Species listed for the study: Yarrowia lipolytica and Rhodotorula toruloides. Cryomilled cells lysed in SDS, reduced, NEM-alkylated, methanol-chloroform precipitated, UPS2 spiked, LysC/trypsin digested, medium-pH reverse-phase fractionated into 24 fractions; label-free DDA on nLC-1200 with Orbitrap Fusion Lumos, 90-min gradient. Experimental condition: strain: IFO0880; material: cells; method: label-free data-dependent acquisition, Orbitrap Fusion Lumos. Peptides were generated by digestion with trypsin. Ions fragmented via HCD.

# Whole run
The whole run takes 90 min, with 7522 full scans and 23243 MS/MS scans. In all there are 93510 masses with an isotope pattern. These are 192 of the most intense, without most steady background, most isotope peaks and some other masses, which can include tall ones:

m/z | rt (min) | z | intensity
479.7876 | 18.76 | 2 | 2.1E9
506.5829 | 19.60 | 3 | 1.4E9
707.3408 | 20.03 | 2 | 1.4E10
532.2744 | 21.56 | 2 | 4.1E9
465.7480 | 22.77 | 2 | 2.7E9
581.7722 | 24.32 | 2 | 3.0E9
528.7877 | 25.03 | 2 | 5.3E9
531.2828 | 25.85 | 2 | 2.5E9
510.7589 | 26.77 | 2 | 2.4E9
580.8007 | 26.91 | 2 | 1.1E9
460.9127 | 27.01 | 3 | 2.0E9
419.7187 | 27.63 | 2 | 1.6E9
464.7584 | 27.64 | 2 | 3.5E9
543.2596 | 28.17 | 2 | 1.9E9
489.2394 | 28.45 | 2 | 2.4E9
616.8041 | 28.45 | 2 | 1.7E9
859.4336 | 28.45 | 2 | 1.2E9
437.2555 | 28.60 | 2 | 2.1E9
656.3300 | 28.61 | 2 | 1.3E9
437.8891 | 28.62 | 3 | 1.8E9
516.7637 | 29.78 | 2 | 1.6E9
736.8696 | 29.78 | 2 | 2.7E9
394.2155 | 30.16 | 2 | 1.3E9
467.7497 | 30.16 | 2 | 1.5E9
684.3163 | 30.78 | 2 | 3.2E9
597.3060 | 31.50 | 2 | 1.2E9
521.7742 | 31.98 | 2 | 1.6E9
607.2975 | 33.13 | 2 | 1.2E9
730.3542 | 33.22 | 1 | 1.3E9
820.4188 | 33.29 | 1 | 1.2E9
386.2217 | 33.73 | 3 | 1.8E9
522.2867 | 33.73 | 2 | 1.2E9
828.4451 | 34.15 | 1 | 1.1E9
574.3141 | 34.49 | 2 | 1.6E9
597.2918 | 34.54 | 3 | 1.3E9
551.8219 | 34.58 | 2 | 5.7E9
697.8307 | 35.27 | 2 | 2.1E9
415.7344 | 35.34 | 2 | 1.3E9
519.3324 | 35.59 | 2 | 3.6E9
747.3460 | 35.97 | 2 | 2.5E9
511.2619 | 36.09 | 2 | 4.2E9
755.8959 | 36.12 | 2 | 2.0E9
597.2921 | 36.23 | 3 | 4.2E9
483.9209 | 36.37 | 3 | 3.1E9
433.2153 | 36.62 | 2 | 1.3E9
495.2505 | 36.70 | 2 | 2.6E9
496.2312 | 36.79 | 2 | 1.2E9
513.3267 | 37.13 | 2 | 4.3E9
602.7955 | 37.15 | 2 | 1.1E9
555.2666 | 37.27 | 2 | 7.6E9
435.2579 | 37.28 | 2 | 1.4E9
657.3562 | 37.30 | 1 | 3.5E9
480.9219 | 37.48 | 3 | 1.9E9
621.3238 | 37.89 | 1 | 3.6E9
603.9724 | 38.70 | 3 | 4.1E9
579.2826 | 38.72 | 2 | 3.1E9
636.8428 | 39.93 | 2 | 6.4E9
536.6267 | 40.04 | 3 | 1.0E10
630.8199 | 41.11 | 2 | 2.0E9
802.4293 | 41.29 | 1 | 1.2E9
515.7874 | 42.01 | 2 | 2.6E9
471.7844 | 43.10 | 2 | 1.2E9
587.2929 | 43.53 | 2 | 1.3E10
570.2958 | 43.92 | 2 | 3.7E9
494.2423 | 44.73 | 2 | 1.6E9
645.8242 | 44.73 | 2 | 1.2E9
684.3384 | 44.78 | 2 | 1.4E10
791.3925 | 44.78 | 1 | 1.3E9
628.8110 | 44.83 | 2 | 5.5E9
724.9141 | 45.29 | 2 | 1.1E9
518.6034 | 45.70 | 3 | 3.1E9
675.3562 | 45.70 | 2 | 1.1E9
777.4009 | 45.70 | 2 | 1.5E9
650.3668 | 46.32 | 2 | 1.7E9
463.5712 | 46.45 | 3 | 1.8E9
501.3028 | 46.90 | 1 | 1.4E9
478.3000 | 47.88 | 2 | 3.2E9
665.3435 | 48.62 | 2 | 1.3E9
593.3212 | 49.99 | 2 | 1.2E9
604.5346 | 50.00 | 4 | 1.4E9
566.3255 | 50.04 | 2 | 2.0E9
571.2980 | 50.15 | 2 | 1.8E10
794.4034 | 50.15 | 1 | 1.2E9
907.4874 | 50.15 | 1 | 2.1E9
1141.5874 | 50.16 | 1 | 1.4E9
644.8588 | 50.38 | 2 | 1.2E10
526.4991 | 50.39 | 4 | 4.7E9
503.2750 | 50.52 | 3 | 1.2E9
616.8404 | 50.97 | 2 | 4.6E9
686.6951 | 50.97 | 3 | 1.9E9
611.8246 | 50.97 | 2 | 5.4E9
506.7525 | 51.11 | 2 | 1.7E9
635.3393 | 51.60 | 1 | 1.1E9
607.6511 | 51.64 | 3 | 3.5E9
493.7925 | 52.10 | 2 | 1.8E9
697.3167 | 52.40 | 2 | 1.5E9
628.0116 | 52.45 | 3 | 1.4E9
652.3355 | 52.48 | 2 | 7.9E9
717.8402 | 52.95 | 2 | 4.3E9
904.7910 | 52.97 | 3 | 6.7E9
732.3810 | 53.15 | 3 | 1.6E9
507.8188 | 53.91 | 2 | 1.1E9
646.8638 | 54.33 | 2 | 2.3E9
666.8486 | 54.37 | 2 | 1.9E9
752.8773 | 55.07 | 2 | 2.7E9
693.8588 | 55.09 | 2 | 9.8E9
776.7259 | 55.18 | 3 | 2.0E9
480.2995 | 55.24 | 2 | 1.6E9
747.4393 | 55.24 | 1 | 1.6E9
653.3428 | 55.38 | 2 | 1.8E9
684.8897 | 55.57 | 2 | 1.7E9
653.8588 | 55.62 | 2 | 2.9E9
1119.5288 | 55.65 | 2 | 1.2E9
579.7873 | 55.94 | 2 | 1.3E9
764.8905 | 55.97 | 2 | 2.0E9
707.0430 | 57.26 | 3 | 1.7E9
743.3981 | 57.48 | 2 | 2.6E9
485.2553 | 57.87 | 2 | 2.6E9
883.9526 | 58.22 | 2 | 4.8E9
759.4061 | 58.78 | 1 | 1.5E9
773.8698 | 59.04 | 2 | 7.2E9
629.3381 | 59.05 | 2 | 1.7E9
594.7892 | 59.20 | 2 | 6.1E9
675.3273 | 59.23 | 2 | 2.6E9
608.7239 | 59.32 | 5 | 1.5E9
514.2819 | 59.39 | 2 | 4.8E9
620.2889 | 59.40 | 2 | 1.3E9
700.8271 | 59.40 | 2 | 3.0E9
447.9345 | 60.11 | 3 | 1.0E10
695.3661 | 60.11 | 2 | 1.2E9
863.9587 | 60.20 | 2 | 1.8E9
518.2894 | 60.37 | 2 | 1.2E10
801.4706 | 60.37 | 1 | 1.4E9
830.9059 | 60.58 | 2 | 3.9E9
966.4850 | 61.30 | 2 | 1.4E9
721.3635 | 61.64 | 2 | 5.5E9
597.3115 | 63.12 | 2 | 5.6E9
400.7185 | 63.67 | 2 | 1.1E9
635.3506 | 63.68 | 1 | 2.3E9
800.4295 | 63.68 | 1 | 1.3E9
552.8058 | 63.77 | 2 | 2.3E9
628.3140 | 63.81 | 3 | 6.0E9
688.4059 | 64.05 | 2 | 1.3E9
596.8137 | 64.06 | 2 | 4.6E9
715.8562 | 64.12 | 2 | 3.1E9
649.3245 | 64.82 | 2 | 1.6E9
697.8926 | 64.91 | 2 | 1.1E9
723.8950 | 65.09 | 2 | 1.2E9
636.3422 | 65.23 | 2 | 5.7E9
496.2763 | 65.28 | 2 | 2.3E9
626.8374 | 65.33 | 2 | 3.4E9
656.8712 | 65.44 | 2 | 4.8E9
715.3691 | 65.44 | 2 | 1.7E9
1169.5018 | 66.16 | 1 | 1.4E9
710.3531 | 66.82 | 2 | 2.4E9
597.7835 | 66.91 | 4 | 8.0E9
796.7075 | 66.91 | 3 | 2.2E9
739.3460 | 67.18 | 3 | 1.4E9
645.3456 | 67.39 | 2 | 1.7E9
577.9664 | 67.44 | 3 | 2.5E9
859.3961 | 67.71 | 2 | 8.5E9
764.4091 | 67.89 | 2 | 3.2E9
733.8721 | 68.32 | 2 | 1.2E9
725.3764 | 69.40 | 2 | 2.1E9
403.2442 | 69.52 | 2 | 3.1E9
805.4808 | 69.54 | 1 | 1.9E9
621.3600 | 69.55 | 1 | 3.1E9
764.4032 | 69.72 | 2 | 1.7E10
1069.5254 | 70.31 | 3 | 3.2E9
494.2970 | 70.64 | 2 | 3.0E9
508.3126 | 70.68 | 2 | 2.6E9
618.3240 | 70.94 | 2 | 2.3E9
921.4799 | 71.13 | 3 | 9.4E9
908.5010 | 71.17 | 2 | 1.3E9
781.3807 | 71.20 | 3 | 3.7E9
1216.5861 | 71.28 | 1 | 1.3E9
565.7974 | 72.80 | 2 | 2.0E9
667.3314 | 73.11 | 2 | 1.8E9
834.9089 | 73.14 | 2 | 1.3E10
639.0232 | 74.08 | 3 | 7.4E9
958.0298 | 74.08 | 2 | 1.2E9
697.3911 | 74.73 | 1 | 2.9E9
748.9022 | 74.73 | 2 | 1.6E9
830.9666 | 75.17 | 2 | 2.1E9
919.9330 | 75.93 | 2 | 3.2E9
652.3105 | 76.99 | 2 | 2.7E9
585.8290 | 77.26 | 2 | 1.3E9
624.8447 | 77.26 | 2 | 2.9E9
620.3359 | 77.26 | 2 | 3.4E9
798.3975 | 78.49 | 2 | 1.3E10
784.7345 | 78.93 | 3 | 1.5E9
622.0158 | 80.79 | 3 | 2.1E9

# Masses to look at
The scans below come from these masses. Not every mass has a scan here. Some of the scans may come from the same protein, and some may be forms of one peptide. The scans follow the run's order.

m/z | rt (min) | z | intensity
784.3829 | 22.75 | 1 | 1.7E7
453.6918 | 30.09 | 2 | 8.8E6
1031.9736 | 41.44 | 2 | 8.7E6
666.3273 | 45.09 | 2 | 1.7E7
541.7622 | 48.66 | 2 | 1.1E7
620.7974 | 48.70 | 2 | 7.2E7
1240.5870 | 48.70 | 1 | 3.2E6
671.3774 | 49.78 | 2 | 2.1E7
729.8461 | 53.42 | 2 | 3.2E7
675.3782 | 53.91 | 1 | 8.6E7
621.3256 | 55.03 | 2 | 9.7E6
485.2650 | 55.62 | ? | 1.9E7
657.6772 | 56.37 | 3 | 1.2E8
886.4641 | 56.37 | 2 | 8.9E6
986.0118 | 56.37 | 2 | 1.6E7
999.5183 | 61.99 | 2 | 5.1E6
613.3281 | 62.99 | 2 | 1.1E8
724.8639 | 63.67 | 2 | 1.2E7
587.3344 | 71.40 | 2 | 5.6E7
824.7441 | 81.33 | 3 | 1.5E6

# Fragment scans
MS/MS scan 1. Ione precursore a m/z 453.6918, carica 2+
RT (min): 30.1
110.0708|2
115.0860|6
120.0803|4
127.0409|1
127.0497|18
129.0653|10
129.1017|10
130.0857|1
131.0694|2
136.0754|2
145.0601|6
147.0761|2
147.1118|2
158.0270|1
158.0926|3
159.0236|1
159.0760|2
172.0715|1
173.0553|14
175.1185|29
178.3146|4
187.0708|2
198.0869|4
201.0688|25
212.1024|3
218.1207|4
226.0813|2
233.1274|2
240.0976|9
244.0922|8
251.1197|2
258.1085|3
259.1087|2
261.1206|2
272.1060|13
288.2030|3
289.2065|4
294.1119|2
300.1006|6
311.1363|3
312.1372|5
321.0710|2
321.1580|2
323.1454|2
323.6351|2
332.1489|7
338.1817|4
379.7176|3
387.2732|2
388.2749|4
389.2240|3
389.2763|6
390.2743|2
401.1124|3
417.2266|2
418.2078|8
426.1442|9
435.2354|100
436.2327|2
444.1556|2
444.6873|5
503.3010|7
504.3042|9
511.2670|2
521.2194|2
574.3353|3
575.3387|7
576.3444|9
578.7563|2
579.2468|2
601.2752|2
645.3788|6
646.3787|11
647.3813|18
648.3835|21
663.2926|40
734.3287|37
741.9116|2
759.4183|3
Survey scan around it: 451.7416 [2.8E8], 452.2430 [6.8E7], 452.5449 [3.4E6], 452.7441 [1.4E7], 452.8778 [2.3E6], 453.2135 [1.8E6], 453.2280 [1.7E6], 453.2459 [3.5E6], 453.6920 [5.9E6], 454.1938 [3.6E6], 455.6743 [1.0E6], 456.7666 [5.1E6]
Likeliest peptide: GDAC(+125.05)PYR
Certainty: almost certain, 99%
Annotated peaks:
mz,ion
136.0754,imm(Y)
145.0601,a2
158.0926,y1-17
159.0760,int. DA-28
173.0553,b2
175.1185,y1
187.0708,int. DA
226.0813,b3-18
233.1274,int. PY-28
244.0922,b3
261.1206,int. PY
272.1060,int. AC(+125.05)-28
300.1006,int. AC(+125.05)
321.1580,y2-17
323.6351,y4-17(2+)
332.1489,y4(2+)
338.1817,y2
417.2266,y3-18
418.2078,y3-17
435.2354,y3
444.6873,prec-18(2+)
663.2926,y4
734.3287,y5

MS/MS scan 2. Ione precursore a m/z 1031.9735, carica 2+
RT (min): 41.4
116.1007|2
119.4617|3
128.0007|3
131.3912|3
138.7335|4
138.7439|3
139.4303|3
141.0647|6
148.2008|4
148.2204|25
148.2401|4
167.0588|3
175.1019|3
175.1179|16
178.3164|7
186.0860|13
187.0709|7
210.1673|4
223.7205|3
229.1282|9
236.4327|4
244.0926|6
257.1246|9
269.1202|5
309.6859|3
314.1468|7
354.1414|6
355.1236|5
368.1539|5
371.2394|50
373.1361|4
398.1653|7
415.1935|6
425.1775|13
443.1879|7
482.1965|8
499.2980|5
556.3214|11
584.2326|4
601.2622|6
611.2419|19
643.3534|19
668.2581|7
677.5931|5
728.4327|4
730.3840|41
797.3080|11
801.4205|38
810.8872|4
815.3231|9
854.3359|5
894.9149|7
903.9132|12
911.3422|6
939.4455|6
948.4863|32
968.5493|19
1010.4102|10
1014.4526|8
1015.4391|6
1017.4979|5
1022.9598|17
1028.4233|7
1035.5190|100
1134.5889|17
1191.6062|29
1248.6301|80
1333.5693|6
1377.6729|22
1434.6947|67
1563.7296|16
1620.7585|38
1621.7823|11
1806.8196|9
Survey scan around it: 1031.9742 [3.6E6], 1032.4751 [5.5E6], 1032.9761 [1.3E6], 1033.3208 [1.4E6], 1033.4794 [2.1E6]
Likeliest peptide: GGAAGEGEGEGGVSFASSGQPVR
Certainty: almost certain, 99%
Annotated peaks:
mz,ion
175.1179,y1
186.0860,b3
187.0709,int. GE
229.1282,a4
244.0926,int. GEG
257.1246,b4
314.1468,b5
371.2394,y3
373.1361,int. GEGE
415.1935,a6
425.1775,b6-18
443.1879,b6
482.1965,b7-18
499.2980,y4
556.3214,y5
611.2419,b8-18
643.3534,y6
668.2581,b9-18
730.3840,y7
797.3080,b10-18
801.4205,y8
810.8872,y17(2+)
815.3231,b10
854.3359,b11-18
894.9149,y19-18(2+)
903.9132,y19(2+)
911.3422,b12-18
939.4455,y20(2+)
948.4863,y9
1010.4102,b13-18
1017.4979,y10-18
1022.9598,prec-18(2+)
1028.4233,b13
1035.5190,y10
1134.5889,y11
1191.6062,y12
1248.6301,y13
1333.5693,b16
1377.6729,y14
1434.6947,y15
1563.7296,y16
1620.7585,y17
1806.8196,y19

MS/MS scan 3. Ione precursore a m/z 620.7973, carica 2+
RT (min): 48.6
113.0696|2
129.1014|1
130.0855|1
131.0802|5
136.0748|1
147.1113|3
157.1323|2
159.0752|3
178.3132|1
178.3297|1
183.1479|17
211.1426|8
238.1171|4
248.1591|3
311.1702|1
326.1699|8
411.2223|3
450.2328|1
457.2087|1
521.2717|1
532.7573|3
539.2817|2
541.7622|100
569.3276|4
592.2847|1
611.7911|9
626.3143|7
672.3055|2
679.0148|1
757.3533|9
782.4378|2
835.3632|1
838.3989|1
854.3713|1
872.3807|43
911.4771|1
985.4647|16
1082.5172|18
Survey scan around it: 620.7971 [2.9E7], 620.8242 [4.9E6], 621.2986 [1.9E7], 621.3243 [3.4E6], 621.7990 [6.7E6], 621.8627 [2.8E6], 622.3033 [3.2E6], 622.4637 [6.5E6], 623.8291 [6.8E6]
Likeliest peptide: GTPLDMSQYTK
Certainty: almost certain, 99%
Annotated peaks:
mz,ion
129.1014,y1-18
130.0855,y1-17
131.0802,a2
136.0748,imm(Y)
147.1113,y1
159.0752,b2
183.1479,int. PL-28
211.1426,int. PL
238.1171,b3-18
248.1591,y2
326.1699,int. PLD
411.2223,y3
457.2087,int. PLDM
521.2717,y4-18
532.7573,y9-18(2+)
539.2817,y4
541.7622,y9(2+)
592.2847,y10(2+)
611.7911,prec-18(2+)
626.3143,y5
672.3055,int. PLDMSQ
757.3533,y6
854.3713,y7-18
872.3807,y7
985.4647,y8
1082.5172,y9

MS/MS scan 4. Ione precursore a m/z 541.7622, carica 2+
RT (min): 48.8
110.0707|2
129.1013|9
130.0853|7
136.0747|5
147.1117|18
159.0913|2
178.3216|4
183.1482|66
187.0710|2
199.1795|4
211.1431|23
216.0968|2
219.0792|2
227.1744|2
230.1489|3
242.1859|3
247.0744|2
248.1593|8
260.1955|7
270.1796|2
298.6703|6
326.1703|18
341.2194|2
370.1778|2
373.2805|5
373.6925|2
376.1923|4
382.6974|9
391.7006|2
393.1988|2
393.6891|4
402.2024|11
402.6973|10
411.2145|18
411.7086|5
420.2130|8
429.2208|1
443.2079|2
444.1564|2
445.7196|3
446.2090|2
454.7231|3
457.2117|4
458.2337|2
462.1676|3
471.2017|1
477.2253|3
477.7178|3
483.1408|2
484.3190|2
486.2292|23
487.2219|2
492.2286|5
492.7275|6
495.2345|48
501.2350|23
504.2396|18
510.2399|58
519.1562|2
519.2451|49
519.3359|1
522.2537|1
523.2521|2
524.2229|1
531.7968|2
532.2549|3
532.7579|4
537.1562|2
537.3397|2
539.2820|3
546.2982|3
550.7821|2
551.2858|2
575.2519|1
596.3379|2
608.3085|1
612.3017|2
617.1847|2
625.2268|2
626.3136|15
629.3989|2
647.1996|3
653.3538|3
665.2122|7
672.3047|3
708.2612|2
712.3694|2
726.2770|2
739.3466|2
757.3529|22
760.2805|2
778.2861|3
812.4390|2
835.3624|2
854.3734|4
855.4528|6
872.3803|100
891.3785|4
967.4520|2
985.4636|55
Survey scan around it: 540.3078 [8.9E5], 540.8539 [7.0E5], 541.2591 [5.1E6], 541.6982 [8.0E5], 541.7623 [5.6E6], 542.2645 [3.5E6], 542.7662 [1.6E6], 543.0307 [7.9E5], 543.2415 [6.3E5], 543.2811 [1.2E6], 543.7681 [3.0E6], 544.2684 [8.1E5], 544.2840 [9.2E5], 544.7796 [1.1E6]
Against scan 3, this peptide measures about 158.07 Da lighter. Recurring here: scan 3's y1, y2, y4, y5, y6, y7 and y8.
Likeliest peptide: PLDMSQYTK
Certainty: almost certain, 99%
Annotated peaks:
mz,ion
129.1013,y1-18
130.0853,y1-17
136.0747,imm(Y)
147.1117,y1
183.1482,a2
211.1431,b2
216.0968,int. SQ
219.0792,int. MS
230.1489,y2-18
247.0744,int. DM
248.1593,y2
326.1703,b3
370.1778,y6-18(2+)
457.2117,b4
462.1676,int. DMSQ
522.2537,y4-17
532.7579,prec-18(2+)
539.2820,y4
608.3085,y5-18
626.3136,y5
672.3047,b6
739.3466,y6-18
757.3529,y6
835.3624,b7
854.3734,y7-18
872.3803,y7
967.4520,y8-18
985.4636,y8

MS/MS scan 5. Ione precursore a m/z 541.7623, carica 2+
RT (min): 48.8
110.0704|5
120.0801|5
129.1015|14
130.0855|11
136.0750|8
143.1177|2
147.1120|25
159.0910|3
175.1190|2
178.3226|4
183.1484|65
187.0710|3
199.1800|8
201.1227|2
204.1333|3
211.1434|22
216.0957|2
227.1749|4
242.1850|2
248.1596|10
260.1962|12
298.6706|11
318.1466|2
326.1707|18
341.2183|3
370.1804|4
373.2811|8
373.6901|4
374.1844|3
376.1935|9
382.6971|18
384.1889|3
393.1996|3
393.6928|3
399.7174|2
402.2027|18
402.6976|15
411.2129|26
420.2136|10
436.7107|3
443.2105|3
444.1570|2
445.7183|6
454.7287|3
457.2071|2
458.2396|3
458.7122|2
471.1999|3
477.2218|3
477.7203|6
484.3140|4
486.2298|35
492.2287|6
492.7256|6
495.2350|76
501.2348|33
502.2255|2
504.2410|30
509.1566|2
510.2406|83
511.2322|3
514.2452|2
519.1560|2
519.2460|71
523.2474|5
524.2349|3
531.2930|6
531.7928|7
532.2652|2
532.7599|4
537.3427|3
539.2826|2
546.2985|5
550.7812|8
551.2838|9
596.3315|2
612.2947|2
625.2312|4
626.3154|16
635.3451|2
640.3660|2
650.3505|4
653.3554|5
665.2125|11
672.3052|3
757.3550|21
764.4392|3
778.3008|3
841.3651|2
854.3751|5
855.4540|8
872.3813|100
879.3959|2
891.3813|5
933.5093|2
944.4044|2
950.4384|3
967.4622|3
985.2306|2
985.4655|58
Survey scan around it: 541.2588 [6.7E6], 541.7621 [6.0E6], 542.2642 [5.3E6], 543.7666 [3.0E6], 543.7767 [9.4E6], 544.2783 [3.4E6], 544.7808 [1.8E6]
Same precursor as scan 4 and at about the same time. Shared peaks include scan 4's b6, y1, y2, y4, y5, y6, y7 and y8.
Likeliest peptide: PLDMSQYTK
Certainty: almost certain, 99%
Annotated peaks:
mz,ion
129.1015,y1-18
130.0855,y1-17
136.0750,imm(Y)
147.1120,y1
183.1484,a2
211.1434,b2
248.1596,y2
326.1707,b3
370.1804,y6-18(2+)
457.2071,b4
532.7599,prec-18(2+)
539.2826,y4
626.3154,y5
672.3052,b6
757.3550,y6
854.3751,y7-18
872.3813,y7
967.4622,y8-18
985.4655,y8

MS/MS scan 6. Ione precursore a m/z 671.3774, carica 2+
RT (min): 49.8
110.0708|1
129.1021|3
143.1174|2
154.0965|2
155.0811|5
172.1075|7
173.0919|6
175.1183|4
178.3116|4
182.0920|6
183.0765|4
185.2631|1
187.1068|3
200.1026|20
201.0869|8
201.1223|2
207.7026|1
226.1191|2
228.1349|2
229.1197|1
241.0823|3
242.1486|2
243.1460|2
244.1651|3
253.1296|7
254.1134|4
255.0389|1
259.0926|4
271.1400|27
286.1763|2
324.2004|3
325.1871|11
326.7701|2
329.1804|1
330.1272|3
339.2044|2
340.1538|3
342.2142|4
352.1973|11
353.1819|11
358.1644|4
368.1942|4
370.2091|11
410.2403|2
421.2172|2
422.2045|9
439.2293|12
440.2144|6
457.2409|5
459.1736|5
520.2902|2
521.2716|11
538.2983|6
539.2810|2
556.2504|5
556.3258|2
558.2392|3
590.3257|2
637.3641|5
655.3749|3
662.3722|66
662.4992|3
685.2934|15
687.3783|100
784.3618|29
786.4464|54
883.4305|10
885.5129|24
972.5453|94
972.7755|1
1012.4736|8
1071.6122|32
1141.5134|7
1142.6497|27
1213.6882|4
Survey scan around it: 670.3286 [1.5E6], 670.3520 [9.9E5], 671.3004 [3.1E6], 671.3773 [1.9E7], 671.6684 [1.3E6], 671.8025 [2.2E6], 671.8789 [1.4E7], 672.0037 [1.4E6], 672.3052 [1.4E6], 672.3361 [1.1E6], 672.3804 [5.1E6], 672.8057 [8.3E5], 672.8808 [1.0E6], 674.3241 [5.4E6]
Likeliest peptide: AQAVLKEQLDAR
Certainty: about even, 50%
Alternatives: QAAVLKEQLDAR [less likely, 5%]
The peaks leave doubt about the order of one residue pair.
Annotated peaks (best match):
mz,ion
172.1075,a2
175.1183,y1
182.0920,b2-18
183.0765,b2-17
200.1026,b2
201.1223,int. LD-28
229.1197,int. LD
242.1486,int. QL
243.1460,a3
253.1296,b3-18
254.1134,b3-17
271.1400,b3
342.2142,a4
352.1973,b4-18
353.1819,b4-17
370.2091,b4
457.2409,y4-17
662.3722,prec-18(2+)
972.5453,y8
1071.6122,y9
1142.6497,y10

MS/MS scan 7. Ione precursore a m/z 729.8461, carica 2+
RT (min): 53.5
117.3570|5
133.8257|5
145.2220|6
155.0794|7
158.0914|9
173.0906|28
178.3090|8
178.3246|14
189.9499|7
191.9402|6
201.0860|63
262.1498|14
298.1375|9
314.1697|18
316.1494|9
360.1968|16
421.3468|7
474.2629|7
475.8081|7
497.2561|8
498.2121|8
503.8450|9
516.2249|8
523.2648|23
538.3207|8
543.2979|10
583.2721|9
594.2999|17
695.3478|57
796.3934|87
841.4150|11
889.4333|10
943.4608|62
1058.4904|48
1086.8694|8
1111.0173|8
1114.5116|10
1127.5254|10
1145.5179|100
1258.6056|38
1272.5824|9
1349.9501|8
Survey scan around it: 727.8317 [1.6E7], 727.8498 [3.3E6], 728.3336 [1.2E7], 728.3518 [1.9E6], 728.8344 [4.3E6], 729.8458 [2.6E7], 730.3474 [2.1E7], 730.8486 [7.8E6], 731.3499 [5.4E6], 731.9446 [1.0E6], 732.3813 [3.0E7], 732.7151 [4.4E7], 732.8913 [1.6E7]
Likeliest peptide: AELSDFTTAYNAR
Certainty: almost certain, 99%
Annotated peaks:
mz,ion
158.0914,y1-17
173.0906,a2
201.0860,b2
298.1375,int. LSD-18
314.1697,b3
316.1494,int. LSD
360.1968,y3
498.2121,b5-18
516.2249,b5
523.2648,y4
594.2999,y5
695.3478,y6
796.3934,y7
943.4608,y8
1058.4904,y9
1127.5254,y10-18
1145.5179,y10
1258.6056,y11

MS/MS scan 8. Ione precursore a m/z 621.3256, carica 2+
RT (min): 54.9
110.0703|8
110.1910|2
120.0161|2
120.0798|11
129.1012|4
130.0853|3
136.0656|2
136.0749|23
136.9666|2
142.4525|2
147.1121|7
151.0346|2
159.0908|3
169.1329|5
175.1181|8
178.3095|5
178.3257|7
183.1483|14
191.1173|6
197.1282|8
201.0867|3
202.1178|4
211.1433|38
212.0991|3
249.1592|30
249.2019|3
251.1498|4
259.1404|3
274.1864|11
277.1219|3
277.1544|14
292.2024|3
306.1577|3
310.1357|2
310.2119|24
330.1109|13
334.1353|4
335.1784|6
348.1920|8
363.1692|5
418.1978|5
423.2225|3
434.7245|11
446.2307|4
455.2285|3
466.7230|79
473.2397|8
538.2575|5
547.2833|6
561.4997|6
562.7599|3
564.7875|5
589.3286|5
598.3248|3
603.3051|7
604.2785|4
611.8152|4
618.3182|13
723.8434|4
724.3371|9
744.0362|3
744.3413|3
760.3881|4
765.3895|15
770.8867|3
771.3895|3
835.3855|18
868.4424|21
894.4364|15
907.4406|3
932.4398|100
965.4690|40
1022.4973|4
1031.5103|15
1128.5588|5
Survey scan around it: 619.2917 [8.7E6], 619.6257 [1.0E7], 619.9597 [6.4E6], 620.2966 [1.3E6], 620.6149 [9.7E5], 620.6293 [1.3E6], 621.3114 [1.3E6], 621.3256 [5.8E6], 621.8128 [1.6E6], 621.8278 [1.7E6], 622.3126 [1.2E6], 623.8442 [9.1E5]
Likeliest peptide: LPVPPLDDTM(+15.99)K
Certainty: almost certain, 98%
Annotated peaks:
mz,ion
129.1012,y1-18
130.0853,y1-17
147.1121,y1
169.1329,int. PV-28
183.1483,a2
197.1282,int. PV
211.1433,b2
277.1219,y2-17
292.2024,b3-18
310.2119,b3
418.1978,y7(2+)
423.2225,int. PPLD
434.7245,y8-64(2+)
466.7230,y8(2+)
564.7875,y10(2+)
589.3286,prec-64(2+)
771.3895,y7-64
835.3855,y7
868.4424,y8-64
932.4398,y8
1031.5103,y9
1128.5588,y10
Looks chimeric with: YLAEFATGDVR (2+, m/z 621.31): y1 175.1181, y2 274.1864, b2 277.1544, b3 348.1920, y5 547.2833, y6 618.3182, y7 765.3895, y8 894.4364, y9 965.4690

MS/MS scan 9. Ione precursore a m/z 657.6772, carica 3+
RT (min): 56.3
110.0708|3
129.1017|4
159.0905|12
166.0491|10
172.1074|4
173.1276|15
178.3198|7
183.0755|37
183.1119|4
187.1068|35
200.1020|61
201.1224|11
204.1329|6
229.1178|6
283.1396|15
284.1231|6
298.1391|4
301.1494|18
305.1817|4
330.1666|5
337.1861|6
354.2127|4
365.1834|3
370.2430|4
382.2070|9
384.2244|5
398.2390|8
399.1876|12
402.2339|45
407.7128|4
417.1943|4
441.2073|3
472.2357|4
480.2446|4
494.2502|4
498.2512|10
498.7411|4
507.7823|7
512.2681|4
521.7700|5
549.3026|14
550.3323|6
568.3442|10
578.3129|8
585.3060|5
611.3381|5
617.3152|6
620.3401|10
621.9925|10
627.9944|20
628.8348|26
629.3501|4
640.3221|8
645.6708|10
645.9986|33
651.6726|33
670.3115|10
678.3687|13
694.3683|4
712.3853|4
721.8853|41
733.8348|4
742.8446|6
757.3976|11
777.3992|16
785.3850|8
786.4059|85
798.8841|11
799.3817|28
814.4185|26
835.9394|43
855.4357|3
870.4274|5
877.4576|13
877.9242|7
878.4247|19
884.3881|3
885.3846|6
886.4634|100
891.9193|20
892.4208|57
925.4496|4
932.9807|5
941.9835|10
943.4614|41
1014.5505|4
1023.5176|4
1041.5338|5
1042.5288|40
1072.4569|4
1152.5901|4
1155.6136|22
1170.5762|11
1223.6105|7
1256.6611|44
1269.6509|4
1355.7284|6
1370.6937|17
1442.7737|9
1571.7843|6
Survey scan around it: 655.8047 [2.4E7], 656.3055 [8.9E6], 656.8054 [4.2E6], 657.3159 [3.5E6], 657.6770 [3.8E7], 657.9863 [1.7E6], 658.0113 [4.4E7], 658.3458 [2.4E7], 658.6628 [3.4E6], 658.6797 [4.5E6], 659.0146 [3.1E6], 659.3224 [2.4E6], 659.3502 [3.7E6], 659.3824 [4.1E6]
Likeliest peptide: AQTVESVTLVEGHAFPTGK
Certainty: almost certain, 99%
Annotated peaks:
mz,ion
110.0708,imm(H)
129.1017,y1-18
172.1074,a2
173.1276,int. TV-28
183.0755,b2-17
183.1119,int. TV-18
187.1068,y2-17
200.1020,b2
201.1224,int. TV
204.1329,y2
229.1178,int. VE
283.1396,b3-18
284.1231,b3-17
301.1494,b3
305.1817,y3
330.1666,int. TVE
382.2070,b4-18
384.2244,y4-18
402.2339,y4
407.7128,y8(2+)
417.1943,int. TVES
472.2357,y9(2+)
521.7700,y10(2+)
549.3026,y5
578.3129,y11(2+)
620.3401,y6
628.8348,y12(2+)
651.6726,prec-18(3+)
678.3687,y13(2+)
721.8853,y14(2+)
757.3976,y7
777.3992,y15-18(2+)
786.4059,y15(2+)
799.3817,b8-17
814.4185,y8
835.9394,y16(2+)
877.4576,y17-18(2+)
886.4634,y17(2+)
925.4496,y9-18
941.9835,y18-17(2+)
943.4614,y9
1042.5288,y10
1155.6136,y11
1256.6611,y12
1355.7284,y13
1442.7737,y14

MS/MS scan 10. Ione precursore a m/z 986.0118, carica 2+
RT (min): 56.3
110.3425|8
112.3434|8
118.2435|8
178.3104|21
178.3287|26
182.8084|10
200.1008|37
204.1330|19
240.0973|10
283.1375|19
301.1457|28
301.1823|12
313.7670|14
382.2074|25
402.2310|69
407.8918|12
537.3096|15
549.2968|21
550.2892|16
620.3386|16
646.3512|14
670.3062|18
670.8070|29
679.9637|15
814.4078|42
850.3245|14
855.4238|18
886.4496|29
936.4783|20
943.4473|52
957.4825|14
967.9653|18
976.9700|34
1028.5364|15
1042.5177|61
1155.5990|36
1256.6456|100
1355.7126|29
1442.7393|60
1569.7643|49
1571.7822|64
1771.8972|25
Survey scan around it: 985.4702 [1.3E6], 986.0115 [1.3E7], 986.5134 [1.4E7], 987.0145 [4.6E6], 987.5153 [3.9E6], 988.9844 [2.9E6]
Same neutral mass as scan 9, in a different charge state and at about the same time. Recurring here: that scan's y6, y8, y9, y10, y11, y12, y13 and y17(2+).
Likeliest peptide: AQTVESVTLVEGHAFPTGK
Certainty: almost certain, 99%
Annotated peaks:
mz,ion
200.1008,b2
204.1330,y2
283.1375,b3-18
301.1457,b3
382.2074,b4-18
402.2310,y4
549.2968,y5
620.3386,y6
814.4078,y8
886.4496,y17(2+)
943.4473,y9
1028.5364,b10
1042.5177,y10
1155.5990,y11
1256.6456,y12
1355.7126,y13
1442.7393,y14
1569.7643,b15
1571.7822,y15
1771.8972,y17

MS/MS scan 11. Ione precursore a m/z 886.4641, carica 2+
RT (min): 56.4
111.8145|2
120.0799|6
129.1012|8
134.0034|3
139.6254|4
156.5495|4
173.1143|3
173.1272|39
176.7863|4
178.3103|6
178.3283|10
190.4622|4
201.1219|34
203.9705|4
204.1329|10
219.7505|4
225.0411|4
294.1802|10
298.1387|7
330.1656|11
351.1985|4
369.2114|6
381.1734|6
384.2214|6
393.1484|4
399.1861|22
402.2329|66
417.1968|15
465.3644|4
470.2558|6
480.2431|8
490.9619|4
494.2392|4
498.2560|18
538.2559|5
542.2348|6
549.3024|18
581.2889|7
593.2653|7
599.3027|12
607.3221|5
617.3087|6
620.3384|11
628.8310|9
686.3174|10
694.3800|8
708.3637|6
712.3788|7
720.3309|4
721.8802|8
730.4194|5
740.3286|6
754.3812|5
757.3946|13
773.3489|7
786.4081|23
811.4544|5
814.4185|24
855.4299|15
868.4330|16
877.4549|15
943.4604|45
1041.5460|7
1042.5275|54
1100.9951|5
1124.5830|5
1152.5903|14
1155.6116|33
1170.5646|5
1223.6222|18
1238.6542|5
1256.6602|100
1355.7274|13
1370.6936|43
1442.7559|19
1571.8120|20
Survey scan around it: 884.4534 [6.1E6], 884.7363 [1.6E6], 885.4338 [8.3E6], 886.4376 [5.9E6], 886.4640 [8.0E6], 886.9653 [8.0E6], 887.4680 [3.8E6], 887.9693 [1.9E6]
Relative to scan 10, the neutral mass is about 199.10 Da lighter. The two peak together, so the shorter may have broken off the longer in the ion source. The peaks in common include scan 10's y8, y9, y10, y11, y12, y13, y14 and y15. Moved by the same mass: scan 10's b15 to 1370.6936 (b13 here).
Likeliest peptide: TVESVTLVEGHAFPTGK
Certainty: almost certain, 99%
Annotated peaks:
mz,ion
120.0799,imm(F)
129.1012,y1-18
173.1272,a2
201.1219,b2
204.1329,y2
330.1656,b3
384.2214,y4-18
399.1861,b4-18
402.2329,y4
417.1968,b4
498.2560,b5-18
549.3024,y5
599.3027,b6-18
617.3087,b6
620.3384,y6
628.8310,y12(2+)
712.3788,b7-18
721.8802,y14(2+)
757.3946,y7
786.4081,y15(2+)
811.4544,b8-18
814.4185,y8
877.4549,prec-18(2+)
943.4604,y9
1042.5275,y10
1152.5903,b11
1155.6116,y11
1223.6222,b12
1238.6542,y12-18
1256.6602,y12
1355.7274,y13
1370.6936,b13
1442.7559,y14
1571.8120,y15

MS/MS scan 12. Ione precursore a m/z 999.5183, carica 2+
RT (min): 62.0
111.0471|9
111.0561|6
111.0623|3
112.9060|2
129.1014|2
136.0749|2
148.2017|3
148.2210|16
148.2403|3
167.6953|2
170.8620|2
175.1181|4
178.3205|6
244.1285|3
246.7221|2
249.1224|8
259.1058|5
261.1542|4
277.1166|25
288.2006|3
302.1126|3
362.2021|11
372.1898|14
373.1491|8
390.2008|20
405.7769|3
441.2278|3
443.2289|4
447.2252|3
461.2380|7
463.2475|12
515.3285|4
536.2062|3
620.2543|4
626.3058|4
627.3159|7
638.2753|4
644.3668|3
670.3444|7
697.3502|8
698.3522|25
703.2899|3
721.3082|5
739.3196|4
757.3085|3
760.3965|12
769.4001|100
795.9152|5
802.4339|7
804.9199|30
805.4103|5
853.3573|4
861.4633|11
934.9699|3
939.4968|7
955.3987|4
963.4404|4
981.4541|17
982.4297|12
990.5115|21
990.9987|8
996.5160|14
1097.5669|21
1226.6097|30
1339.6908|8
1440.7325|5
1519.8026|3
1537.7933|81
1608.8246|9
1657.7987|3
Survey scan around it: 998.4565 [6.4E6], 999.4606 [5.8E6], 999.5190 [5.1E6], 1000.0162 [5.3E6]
Likeliest peptide: EFLAPTIETGHSAEQVLR
Certainty: almost certain, 99%
Annotated peaks:
mz,ion
175.1181,y1
249.1224,a2
259.1058,b2-18
277.1166,b2
288.2006,y2
362.2021,a3
372.1898,b3-18
390.2008,b3
443.2289,b4-18
461.2380,b4
515.3285,y4
644.3668,y5
670.3444,y12(2+)
760.3965,y14-18(2+)
769.4001,y14(2+)
795.9152,y15-18(2+)
802.4339,y7
804.9199,y15(2+)
861.4633,y16(2+)
939.4968,y8
990.5115,prec-18(2+)
990.9987,prec-17(2+)
996.5160,y9
1097.5669,y10
1226.6097,y11
1339.6908,y12
1440.7325,y13
1537.7933,y14
1608.8246,y15

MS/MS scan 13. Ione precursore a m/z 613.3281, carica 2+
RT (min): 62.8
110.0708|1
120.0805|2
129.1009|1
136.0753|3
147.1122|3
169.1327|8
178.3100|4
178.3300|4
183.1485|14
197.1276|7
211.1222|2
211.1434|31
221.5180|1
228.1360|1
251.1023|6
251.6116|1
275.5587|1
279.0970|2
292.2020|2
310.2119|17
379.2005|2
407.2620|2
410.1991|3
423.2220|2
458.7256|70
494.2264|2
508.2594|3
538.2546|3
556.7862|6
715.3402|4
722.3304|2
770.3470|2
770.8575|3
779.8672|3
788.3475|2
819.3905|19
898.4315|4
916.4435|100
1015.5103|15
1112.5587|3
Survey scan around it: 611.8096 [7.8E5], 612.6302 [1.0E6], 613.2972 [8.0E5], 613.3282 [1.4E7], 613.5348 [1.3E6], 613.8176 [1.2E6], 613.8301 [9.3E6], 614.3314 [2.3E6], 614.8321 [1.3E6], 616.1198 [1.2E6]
Against scan 8, the neutral mass is about 16.00 Da lighter. Shared peaks include scan 8's b2, b3 and y1. Shifted by that mass, divided by the ion's charge: that scan's y7 to 819.3905, y7(2+) to 410.1991, y8 to 916.4435, y8(2+) to 458.7256, y9 to 1015.5103.
Likeliest peptide: LPVPPLDDTMK
Certainty: almost certain, 99%
Annotated peaks:
mz,ion
129.1009,y1-18
147.1122,y1
169.1327,int. PV-28
183.1485,a2
197.1276,int. PV
211.1434,b2
292.2020,b3-18
310.2119,b3
379.2005,y3
407.2620,b4
410.1991,y7(2+)
423.2220,int. PPLD
458.7256,y8(2+)
494.2264,y4
508.2594,y9(2+)
556.7862,y10(2+)
722.3304,y6
819.3905,y7
898.4315,y8-18
916.4435,y8
1015.5103,y9
1112.5587,y10

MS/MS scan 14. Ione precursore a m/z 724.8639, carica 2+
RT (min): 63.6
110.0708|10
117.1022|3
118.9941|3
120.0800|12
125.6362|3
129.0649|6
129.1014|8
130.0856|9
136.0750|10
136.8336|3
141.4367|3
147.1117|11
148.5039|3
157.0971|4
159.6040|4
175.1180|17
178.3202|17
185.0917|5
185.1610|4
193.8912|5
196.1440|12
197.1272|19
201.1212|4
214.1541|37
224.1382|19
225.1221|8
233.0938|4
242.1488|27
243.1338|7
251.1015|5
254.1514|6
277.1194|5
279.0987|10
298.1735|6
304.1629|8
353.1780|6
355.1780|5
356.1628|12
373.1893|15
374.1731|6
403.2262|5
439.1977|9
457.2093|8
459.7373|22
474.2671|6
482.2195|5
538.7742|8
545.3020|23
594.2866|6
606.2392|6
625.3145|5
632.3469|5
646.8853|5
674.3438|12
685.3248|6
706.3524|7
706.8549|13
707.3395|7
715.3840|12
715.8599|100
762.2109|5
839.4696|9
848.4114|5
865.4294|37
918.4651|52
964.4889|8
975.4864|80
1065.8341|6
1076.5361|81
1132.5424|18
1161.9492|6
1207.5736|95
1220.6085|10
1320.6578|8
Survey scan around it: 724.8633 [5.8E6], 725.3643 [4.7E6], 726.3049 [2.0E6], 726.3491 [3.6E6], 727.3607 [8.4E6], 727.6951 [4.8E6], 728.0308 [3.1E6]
Likeliest peptide: QLMTGPFEAAVER
Certainty: almost certain, 99%
Annotated peaks:
mz,ion
120.0800,imm(F)
175.1180,y1
214.1541,a2
224.1382,b2-18
225.1221,b2-17
233.0938,int. MT
242.1488,b2
277.1194,int. FE
304.1629,y2
355.1780,b3-18
356.1628,b3-17
373.1893,b3
374.1731,int. PFE
403.2262,y3
457.2093,b4-17
459.7373,y8(2+)
474.2671,y4
538.7742,y10(2+)
545.3020,y5
674.3438,y6
715.8599,prec-18(2+)
918.4651,y8
975.4864,y9
1076.5361,y10
1207.5736,y11
1320.6578,y12

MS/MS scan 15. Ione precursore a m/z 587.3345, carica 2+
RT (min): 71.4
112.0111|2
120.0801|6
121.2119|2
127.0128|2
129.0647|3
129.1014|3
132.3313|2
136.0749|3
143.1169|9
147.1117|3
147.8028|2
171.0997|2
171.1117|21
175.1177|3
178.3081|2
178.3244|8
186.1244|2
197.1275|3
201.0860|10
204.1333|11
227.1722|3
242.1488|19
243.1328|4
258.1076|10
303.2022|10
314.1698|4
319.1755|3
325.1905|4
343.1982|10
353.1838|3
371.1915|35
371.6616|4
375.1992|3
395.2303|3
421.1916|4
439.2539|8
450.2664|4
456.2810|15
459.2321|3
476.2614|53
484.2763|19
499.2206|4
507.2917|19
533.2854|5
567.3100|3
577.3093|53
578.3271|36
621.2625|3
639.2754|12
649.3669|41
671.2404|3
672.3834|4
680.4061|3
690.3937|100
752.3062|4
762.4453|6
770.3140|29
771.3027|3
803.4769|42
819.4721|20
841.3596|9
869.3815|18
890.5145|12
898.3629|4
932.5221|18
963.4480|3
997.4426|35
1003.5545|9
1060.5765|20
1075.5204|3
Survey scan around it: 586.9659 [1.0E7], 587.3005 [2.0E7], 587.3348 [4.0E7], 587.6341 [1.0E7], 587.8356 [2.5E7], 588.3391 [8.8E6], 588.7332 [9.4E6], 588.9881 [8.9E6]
Likeliest peptide: LGAEILTPFGR
Certainty: almost certain, 99%
Annotated peaks:
mz,ion
120.0801,imm(F)
129.0647,int. GA
143.1169,a2
171.1117,b2
175.1177,y1
201.0860,int. AE
242.1488,b3
243.1328,int. EI
258.1076,int. GAE
314.1698,int. AEI
343.1982,a4
353.1838,b4-18
371.1915,b4
456.2810,a5
459.2321,y4-17
476.2614,y4
484.2763,b5
577.3093,y5
578.3271,prec-18(2+)
672.3834,y6-18
690.3937,y6
803.4769,y7
932.5221,y8
1003.5545,y9
1060.5765,y10

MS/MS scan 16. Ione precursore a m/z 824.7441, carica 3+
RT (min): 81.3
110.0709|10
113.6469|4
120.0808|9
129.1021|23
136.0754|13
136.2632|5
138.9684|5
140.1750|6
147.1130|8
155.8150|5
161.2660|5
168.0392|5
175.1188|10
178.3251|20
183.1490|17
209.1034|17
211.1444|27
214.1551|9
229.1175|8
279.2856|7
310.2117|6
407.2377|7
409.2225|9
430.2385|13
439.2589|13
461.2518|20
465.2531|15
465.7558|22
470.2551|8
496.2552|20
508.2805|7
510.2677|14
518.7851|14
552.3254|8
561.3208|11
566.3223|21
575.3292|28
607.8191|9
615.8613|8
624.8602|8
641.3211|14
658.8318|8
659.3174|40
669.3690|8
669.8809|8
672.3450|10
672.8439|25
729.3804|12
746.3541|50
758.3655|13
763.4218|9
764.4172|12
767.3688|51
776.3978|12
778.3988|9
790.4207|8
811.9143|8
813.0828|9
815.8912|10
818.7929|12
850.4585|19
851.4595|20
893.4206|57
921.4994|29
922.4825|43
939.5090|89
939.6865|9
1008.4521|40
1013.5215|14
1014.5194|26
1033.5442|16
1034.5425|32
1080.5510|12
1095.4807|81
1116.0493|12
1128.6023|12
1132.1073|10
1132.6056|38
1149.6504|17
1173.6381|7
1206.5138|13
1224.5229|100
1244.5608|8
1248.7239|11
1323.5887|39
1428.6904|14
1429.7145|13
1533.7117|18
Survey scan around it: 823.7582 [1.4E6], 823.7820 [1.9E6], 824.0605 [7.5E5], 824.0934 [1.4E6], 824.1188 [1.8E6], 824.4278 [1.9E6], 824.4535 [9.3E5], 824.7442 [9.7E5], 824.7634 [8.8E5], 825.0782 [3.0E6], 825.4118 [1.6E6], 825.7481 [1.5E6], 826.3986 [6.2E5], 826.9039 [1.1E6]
Likeliest peptide: QLYQHLGVPLVESDFSYSFSR
Certainty: almost certain, 99%
Annotated peaks:
mz,ion
110.0709,imm(H)
120.0808,imm(F)
136.0754,imm(Y)
175.1188,y1
183.1490,int. PL-28
211.1444,int. PL
214.1551,a2
229.1175,int. VE
310.2117,int. VPL
409.2225,y3
439.2589,int. PLVE
461.2518,b8-18(2+)
470.2551,b8(2+)
496.2552,y4
510.2677,b9-17(2+)
518.7851,b9(2+)
566.3223,b10-18(2+)
575.3292,b10(2+)
615.8613,b11-18(2+)
624.8602,b11(2+)
641.3211,int. PLVESD
659.3174,y5
746.3541,y6
758.3655,y13-18(2+)
767.3688,y13(2+)
790.4207,b14(2+)
893.4206,y7
921.4994,b8-18
922.4825,b8-17
939.5090,b8
1008.4521,y8
1095.4807,y9
1116.0493,y19(2+)
1149.6504,b10
1206.5138,y10-18
1224.5229,y10
1248.7239,b11
1323.5887,y11

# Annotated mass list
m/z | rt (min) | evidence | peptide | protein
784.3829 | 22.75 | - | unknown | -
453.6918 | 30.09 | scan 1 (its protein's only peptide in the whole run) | GDAC(+125.05)PYR | BY PROTMAP: gi|472587753|gb|EMS25249.1| pre-mRNA-splicing factor RBM22/SLT11 [Rhodosporidium toruloides NP11] gi|647398813|emb|CDR43047.1| RHTO0S07e07272g1_1 [Rhodosporidium toruloides] (A0A0K3CHA3) (rests on one peptide)
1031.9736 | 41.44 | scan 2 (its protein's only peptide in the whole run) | GGAAGEGEGEGGVSFASSGQPVR | BY PROTMAP: gi|647401580|emb|CDR47921.1| RHTO0S15e03686g1_1 [Rhodosporidium toruloides] (A0A0K3CI07) (rests on one peptide)
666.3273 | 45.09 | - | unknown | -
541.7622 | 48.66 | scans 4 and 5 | PLDMSQYTK | BY PROTMAP: gi|472583813|gb|EMS21437.1| carnitine O-acetyltransferase [Rhodosporidium toruloides NP11] gi|647402230|emb|CDR48512.1| RHTO0S18e01684g1_1 [Rhodosporidium toruloides] (A0A0K3C9K2)
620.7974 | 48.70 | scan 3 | GTPLDMSQYTK | BY PROTMAP: gi|472583813|gb|EMS21437.1| carnitine O-acetyltransferase [Rhodosporidium toruloides NP11] gi|647402230|emb|CDR48512.1| RHTO0S18e01684g1_1 [Rhodosporidium toruloides] (A0A0K3C9K2)
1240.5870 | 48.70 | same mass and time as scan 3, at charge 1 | GTPLDMSQYTK | BY PROTMAP: gi|472583813|gb|EMS21437.1| carnitine O-acetyltransferase [Rhodosporidium toruloides NP11] gi|647402230|emb|CDR48512.1| RHTO0S18e01684g1_1 [Rhodosporidium toruloides] (A0A0K3C9K2)
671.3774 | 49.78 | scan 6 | AQAVLKEQLDAR (only a guess) | a variant or close relative of Proteophosphoglycan 5 (A0A0K3CT12), if the peptide is right
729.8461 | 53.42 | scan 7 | AELSDFTTAYNAR | Proteophosphoglycan 5 (A0A0K3CT12)
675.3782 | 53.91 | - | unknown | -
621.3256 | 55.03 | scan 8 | LPVPPLDDTM(+15.99)K | BY PROTMAP: gi|472583813|gb|EMS21437.1| carnitine O-acetyltransferase [Rhodosporidium toruloides NP11] gi|647402230|emb|CDR48512.1| RHTO0S18e01684g1_1 [Rhodosporidium toruloides] (A0A0K3C9K2)
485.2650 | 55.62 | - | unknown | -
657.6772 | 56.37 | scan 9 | AQTVESVTLVEGHAFPTGK | BY PROTMAP: gi|472583813|gb|EMS21437.1| carnitine O-acetyltransferase [Rhodosporidium toruloides NP11] gi|647402230|emb|CDR48512.1| RHTO0S18e01684g1_1 [Rhodosporidium toruloides] (A0A0K3C9K2)
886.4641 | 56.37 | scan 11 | TVESVTLVEGHAFPTGK | BY PROTMAP: gi|472583813|gb|EMS21437.1| carnitine O-acetyltransferase [Rhodosporidium toruloides NP11] gi|647402230|emb|CDR48512.1| RHTO0S18e01684g1_1 [Rhodosporidium toruloides] (A0A0K3C9K2)
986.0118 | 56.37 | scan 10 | AQTVESVTLVEGHAFPTGK | BY PROTMAP: gi|472583813|gb|EMS21437.1| carnitine O-acetyltransferase [Rhodosporidium toruloides NP11] gi|647402230|emb|CDR48512.1| RHTO0S18e01684g1_1 [Rhodosporidium toruloides] (A0A0K3C9K2)
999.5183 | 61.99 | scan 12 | EFLAPTIETGHSAEQVLR | Proteophosphoglycan 5 (A0A0K3CT12)
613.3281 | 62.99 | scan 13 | LPVPPLDDTMK | BY PROTMAP: gi|472583813|gb|EMS21437.1| carnitine O-acetyltransferase [Rhodosporidium toruloides NP11] gi|647402230|emb|CDR48512.1| RHTO0S18e01684g1_1 [Rhodosporidium toruloides] (A0A0K3C9K2)
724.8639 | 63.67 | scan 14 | QLMTGPFEAAVER | Proteophosphoglycan 5 (A0A0K3CT12)
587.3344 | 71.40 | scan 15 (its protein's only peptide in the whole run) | LGAEILTPFGR | BY PROTMAP: gi|472585629|gb|EMS23180.1| phytase [Rhodosporidium toruloides NP11] gi|647400685|emb|CDR46354.1| RHTO0S12e03598g1_1 [Rhodosporidium toruloides] (A0A0K3CTY7) (rests on one peptide)
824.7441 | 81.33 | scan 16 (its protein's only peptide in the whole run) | QLYQHLGVPLVESDFSYSFSR | Microfibrillar-associated protein 1 (A0A2T0A390) (rests on one peptide)

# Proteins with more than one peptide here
- Scans 3, 4, 5, 8, 9, 10, 11 and 13: 5 peptides of BY PROTMAP: gi|472583813|gb|EMS21437.1| carnitine O-acetyltransferase [Rhodosporidium toruloides NP11] gi|647402230|emb|CDR48512.1| RHTO0S18e01684g1_1 [Rhodosporidium toruloides] (FGENESH: predicted gene_4.66, A0A0K3C9K2). These scans cover residues 5-23, 34-44 and 158-168 of its 754 residues.
- Scans 7, 12 and 14: 3 peptides of Proteophosphoglycan 5 (FGENESH: predicted gene_13.32, A0A0K3CT12). These scans cover residues 1059-1071, 1318-1335 and 1404-1416 of its 1859 residues. Scan 6 may belong here too.